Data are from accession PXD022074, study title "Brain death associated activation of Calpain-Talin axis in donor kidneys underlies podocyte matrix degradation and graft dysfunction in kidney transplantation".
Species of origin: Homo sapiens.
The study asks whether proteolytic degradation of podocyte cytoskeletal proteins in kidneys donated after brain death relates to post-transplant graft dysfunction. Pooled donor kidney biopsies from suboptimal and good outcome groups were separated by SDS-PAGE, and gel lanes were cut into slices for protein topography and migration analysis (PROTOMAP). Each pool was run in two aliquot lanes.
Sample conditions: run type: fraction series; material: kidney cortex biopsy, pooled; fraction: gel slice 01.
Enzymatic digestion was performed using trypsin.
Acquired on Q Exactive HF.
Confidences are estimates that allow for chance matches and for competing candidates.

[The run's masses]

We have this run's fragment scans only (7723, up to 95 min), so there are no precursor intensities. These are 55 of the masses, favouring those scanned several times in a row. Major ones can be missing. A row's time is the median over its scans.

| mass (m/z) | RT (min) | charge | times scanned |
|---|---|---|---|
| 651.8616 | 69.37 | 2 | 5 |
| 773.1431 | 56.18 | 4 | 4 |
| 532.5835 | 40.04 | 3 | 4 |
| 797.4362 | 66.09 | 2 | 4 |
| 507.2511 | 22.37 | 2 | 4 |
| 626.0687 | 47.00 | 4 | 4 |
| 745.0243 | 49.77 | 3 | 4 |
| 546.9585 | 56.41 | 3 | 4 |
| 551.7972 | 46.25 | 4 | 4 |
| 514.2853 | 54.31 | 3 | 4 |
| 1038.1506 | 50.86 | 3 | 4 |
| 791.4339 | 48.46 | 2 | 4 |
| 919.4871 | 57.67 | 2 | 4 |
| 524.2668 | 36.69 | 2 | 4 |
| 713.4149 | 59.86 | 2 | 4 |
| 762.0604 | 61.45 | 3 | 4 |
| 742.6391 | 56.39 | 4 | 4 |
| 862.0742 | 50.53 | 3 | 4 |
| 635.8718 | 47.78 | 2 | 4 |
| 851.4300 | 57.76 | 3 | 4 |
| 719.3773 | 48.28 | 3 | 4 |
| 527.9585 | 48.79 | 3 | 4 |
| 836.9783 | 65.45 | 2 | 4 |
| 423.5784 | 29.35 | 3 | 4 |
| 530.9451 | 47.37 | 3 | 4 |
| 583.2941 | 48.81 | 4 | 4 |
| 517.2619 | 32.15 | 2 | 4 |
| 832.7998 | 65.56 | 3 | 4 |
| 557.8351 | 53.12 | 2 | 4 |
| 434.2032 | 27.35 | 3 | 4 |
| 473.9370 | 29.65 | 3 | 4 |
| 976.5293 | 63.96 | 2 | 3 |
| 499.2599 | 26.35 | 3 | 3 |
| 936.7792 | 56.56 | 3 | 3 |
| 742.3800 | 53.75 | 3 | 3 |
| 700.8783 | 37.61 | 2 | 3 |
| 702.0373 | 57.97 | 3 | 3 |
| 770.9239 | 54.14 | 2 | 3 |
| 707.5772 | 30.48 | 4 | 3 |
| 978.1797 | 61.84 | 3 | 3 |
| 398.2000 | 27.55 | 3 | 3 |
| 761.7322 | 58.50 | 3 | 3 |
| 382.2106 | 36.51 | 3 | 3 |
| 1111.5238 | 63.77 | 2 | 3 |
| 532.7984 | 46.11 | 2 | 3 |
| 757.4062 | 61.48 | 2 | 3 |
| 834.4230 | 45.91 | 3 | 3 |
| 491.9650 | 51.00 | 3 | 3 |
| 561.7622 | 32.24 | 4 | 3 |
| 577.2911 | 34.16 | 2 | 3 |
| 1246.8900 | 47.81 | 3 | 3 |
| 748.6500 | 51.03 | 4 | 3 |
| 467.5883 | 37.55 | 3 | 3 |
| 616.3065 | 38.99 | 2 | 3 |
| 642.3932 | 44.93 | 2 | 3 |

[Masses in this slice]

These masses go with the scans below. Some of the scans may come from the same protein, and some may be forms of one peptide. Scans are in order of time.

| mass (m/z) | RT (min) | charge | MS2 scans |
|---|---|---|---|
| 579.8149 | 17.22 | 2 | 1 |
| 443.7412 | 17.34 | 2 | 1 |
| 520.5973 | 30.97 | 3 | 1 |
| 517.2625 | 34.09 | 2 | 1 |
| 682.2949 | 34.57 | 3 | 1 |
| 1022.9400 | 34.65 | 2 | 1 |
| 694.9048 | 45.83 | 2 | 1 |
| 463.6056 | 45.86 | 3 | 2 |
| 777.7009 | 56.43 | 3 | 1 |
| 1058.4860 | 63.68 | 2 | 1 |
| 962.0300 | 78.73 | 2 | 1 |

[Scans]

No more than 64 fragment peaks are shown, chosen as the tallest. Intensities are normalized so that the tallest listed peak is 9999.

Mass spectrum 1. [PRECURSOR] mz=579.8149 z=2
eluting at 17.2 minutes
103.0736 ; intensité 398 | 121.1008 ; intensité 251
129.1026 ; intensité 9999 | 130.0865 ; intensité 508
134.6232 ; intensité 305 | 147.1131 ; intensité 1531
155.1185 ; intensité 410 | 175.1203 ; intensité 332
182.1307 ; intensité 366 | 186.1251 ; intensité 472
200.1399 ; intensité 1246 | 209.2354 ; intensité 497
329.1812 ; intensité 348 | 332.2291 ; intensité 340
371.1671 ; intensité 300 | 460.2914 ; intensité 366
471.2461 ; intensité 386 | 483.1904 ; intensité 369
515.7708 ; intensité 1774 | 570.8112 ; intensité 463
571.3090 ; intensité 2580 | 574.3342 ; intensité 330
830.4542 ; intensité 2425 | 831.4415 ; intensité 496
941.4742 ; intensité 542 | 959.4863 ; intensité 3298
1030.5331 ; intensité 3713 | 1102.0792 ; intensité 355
Fragment assignments:
129.1026: y1-H2O
130.0865: y1-NH3
147.1131: y1
182.1307: b2-H2O
186.1251: int(GK)
200.1399: b2
329.1812: b3
332.2291: y3
371.1671: int(QNQ)
460.2914: y4
471.2461: y9-H2O++
515.7708: y10++
570.8112: precursor-H2O++
571.3090: precursor-NH3++
574.3342: y5
830.4542: y8
941.4742: y9-H2O
959.4863: y9
1030.5331: y10
Peptide: KAEGAQNQGKK
P(correct): 99%
Also possible: nothing close

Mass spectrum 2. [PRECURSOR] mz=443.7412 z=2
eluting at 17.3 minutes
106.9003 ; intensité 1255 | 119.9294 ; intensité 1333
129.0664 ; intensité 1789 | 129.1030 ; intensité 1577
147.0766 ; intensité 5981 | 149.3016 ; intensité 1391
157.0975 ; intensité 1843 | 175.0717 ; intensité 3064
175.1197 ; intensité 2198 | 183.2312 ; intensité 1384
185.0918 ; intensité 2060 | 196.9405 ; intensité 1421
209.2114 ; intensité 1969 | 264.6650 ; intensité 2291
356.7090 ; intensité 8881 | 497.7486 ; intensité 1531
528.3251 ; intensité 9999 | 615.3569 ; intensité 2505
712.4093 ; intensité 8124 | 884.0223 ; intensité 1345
Fragment assignments:
147.0766: a2
157.0975: int(SP-CO)
175.0717: b2
175.1197: y1
185.0918: int(SP)
264.6650: y4++
356.7090: y6++
528.3251: y4
615.3569: y5
712.4093: y6
Peptide: SSPSPQKR
P(correct): 99%
Also possible: nothing close

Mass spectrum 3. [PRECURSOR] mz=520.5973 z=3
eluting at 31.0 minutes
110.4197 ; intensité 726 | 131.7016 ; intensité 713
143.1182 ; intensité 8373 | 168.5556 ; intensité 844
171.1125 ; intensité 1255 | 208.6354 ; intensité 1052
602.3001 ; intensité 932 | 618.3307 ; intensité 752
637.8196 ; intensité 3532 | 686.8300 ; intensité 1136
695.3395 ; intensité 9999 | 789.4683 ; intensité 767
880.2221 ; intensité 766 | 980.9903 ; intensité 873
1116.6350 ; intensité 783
Fragment assignments:
143.1182: a2
171.1125: b2
602.3001: y10++
618.3307: y5
637.8196: y11++
686.8300: y12-NH3++
695.3395: y12++
Peptide: AVDATREAQELNSR
P(correct): 90%
Also possible: nothing close

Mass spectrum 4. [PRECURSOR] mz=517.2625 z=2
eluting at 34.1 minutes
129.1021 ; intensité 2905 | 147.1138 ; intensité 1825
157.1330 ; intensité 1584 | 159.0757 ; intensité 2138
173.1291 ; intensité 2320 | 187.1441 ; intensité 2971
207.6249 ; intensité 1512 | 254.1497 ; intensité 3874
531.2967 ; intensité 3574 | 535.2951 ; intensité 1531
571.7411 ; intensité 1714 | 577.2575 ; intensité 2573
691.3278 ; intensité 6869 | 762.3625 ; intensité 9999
Fragment assignments:
129.1021: y1-H2O
147.1138: y1
159.0757: b2
254.1497: b3-H2O
531.2967: y5
691.3278: y6
762.3625: y7
Peptide: ASLAC(+57.02)GPMVK
P(correct): 99%
Also possible: nothing close

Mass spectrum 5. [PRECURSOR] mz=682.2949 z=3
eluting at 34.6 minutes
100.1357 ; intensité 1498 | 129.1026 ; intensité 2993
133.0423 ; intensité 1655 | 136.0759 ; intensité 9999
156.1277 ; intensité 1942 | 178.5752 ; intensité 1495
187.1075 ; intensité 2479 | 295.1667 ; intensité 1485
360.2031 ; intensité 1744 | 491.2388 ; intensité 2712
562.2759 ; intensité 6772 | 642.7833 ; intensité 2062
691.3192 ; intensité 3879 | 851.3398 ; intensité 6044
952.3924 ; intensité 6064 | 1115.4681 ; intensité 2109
Fragment assignments:
133.0423: imm. C(cam)
136.0759: imm. Y
187.1075: a2
360.2031: y3
491.2388: y4
562.2759: y5
691.3192: y6
851.3398: y7
952.3924: y8
1115.4681: y9
Peptide: DVKESDQGAYTC(+57.02)EAMNAR
P(correct): 90%
Also possible: nothing close

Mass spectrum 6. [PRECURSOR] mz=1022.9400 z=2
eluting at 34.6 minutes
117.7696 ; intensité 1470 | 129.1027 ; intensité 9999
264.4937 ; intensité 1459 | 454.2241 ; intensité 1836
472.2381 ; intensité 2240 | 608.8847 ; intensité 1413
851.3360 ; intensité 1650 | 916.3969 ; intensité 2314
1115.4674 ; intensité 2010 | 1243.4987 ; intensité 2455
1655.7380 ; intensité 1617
Fragment assignments:
454.2241: b4-H2O
472.2381: b4
851.3360: y7
1115.4674: y9
1243.4987: y11
Peptide: DVKESDQGAYTC(+57.02)EAMNAR
P(correct): 60%
Also possible: other (prob. 40%)

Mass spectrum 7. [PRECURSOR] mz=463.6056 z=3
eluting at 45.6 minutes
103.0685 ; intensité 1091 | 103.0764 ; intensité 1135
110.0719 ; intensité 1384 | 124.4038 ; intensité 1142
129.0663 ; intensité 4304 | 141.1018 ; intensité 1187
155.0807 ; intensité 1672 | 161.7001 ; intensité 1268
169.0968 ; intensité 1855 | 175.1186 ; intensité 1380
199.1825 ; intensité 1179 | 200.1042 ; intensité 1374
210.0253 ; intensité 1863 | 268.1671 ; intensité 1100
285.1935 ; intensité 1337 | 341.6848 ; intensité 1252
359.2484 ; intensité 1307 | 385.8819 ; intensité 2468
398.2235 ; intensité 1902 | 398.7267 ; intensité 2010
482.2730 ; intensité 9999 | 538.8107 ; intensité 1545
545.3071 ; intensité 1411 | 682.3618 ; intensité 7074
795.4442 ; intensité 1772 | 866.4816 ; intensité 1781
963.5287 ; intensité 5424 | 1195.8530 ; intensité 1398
Fragment assignments:
110.0719: imm. H
129.0663: b2
141.1018: int(PA-CO)
169.0968: int(PA)
175.1186: y1
200.1042: b3
341.6848: y5++
398.2235: y6++
482.2730: y8++
538.8107: y9++
545.3071: y4
682.3618: y5
795.4442: y6
866.4816: y7
963.5287: y8
Peptide: AGALLPAIHEQLR
P(correct): 99%
Also possible: nothing close

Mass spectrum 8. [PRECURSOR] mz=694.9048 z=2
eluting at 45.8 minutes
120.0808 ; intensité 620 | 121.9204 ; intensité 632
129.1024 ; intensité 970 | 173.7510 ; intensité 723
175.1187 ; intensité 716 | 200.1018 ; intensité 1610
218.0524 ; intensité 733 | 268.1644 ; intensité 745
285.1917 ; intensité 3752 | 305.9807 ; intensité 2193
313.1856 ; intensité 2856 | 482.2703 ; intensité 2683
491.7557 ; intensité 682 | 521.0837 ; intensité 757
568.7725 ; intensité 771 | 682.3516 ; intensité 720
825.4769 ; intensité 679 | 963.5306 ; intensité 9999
The same neutral mass as scan 7, in a different charge state and at about the same time. Shared peaks include scan 7's b3, y1, y8 and y8++.
Fragment assignments:
175.1187: y1
200.1018: b3
285.1917: a4
313.1856: b4
482.2703: y8++
963.5306: y8
Peptide: AGALLPAIHEQLR
P(correct): 90%
Also possible: nothing close

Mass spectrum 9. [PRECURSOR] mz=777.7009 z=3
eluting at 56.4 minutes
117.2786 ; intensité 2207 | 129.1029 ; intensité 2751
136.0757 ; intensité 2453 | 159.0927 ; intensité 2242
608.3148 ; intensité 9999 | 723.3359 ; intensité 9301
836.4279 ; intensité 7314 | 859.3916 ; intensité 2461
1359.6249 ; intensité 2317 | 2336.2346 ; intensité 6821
Fragment assignments:
136.0757: imm. Y
159.0927: imm. W
608.3148: y6
723.3359: y7
836.4279: y8
859.3916: b8
1359.6249: y13
Peptide: SKSTGDPWLTDGSYLDGTGFAR
P(correct): 60%
Also possible: other (prob. 40%)

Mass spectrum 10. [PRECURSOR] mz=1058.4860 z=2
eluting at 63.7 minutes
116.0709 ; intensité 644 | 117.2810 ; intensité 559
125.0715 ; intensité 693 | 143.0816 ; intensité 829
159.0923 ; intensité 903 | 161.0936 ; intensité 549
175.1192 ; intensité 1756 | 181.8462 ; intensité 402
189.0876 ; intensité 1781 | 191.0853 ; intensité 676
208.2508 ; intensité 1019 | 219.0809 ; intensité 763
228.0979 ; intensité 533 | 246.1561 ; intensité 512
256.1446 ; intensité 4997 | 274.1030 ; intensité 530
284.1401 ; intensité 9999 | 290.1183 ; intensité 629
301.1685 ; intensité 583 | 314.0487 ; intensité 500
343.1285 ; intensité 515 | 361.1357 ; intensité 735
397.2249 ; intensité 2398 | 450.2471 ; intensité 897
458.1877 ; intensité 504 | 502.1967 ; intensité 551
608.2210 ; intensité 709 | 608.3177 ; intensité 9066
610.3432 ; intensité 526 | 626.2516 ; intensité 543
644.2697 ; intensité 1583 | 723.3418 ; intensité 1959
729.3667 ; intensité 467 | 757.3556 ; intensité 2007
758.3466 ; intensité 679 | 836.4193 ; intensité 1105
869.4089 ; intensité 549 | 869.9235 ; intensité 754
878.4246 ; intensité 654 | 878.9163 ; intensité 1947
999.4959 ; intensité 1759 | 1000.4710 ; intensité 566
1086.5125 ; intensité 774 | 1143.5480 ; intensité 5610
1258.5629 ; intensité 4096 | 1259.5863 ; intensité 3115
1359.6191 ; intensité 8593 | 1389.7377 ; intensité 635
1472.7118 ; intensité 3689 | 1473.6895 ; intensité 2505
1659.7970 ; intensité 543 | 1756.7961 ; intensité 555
Fragment assignments:
159.0923: imm. W
161.0936: a2
175.1192: y1
189.0876: b2
228.0979: b3-H2O
246.1561: y2
256.1446: int(PW-CO)
274.1030: int(TGD)
284.1401: int(PW)
343.1285: b4-H2O
361.1357: b4
397.2249: int(PWL)
450.2471: y4
458.1877: b5
608.3177: y6
626.2516: b6-H2O
644.2697: b6
723.3418: y7
757.3556: b7
836.4193: y8
869.4089: y16-H2O++
878.4246: y16++
999.4959: y9
1086.5125: y10
1143.5480: y11
1258.5629: y12
1359.6191: y13
1472.7118: y14
Peptide: STGDPWLTDGSYLDGTGFAR
P(correct): 99%
Also possible: nothing close

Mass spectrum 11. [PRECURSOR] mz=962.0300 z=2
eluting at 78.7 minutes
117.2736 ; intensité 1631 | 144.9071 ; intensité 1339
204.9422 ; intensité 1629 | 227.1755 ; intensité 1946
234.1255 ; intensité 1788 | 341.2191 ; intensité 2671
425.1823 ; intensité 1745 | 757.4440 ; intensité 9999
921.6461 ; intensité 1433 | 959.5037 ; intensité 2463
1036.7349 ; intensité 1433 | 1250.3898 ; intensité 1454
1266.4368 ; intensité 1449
Fragment assignments:
227.1755: b2
341.2191: b3
425.1823: int(NFY)
757.4440: y7
959.5037: y9
Peptide: LLNFYSLISDPTGILEK
P(correct): 90%
Also possible: nothing close

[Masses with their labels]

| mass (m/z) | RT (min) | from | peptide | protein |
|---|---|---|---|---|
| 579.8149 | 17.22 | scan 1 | KAEGAQNQGKK | RRBP1 |
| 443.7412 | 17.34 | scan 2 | SSPSPQKR | AP3D1 |
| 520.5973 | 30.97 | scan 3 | AVDATREAQELNSR | LAMA5 |
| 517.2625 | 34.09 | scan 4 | ASLAC(+57.02)GPMVK | DYNC1H1 |
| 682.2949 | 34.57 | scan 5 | DVKESDQGAYTC(+57.02)EAMNAR | HSPG2 |
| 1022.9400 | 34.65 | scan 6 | DVKESDQGAYTC(+57.02)EAMNAR (uncertain) | HSPG2, if the peptide is right |
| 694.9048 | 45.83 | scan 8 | AGALLPAIHEQLR | LAMA5 |
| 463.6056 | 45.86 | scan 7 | AGALLPAIHEQLR | LAMA5 |
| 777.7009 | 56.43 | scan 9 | SKSTGDPWLTDGSYLDGTGFAR (uncertain) | LAMA5, if the peptide is right |
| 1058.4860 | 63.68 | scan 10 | STGDPWLTDGSYLDGTGFAR | LAMA5 |
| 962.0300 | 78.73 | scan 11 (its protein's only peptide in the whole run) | LLNFYSLISDPTGILEK | BLTP1 (rests on one peptide) |

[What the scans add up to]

- Scans 3, 7, 8 and 10: 3 peptides of Laminin subunit alpha-5 (LAMA5, O15230). These scans cover residues 2181-2193, 2391-2404 and 2934-2953 of its 3695 residues. Scan 9 may belong here too.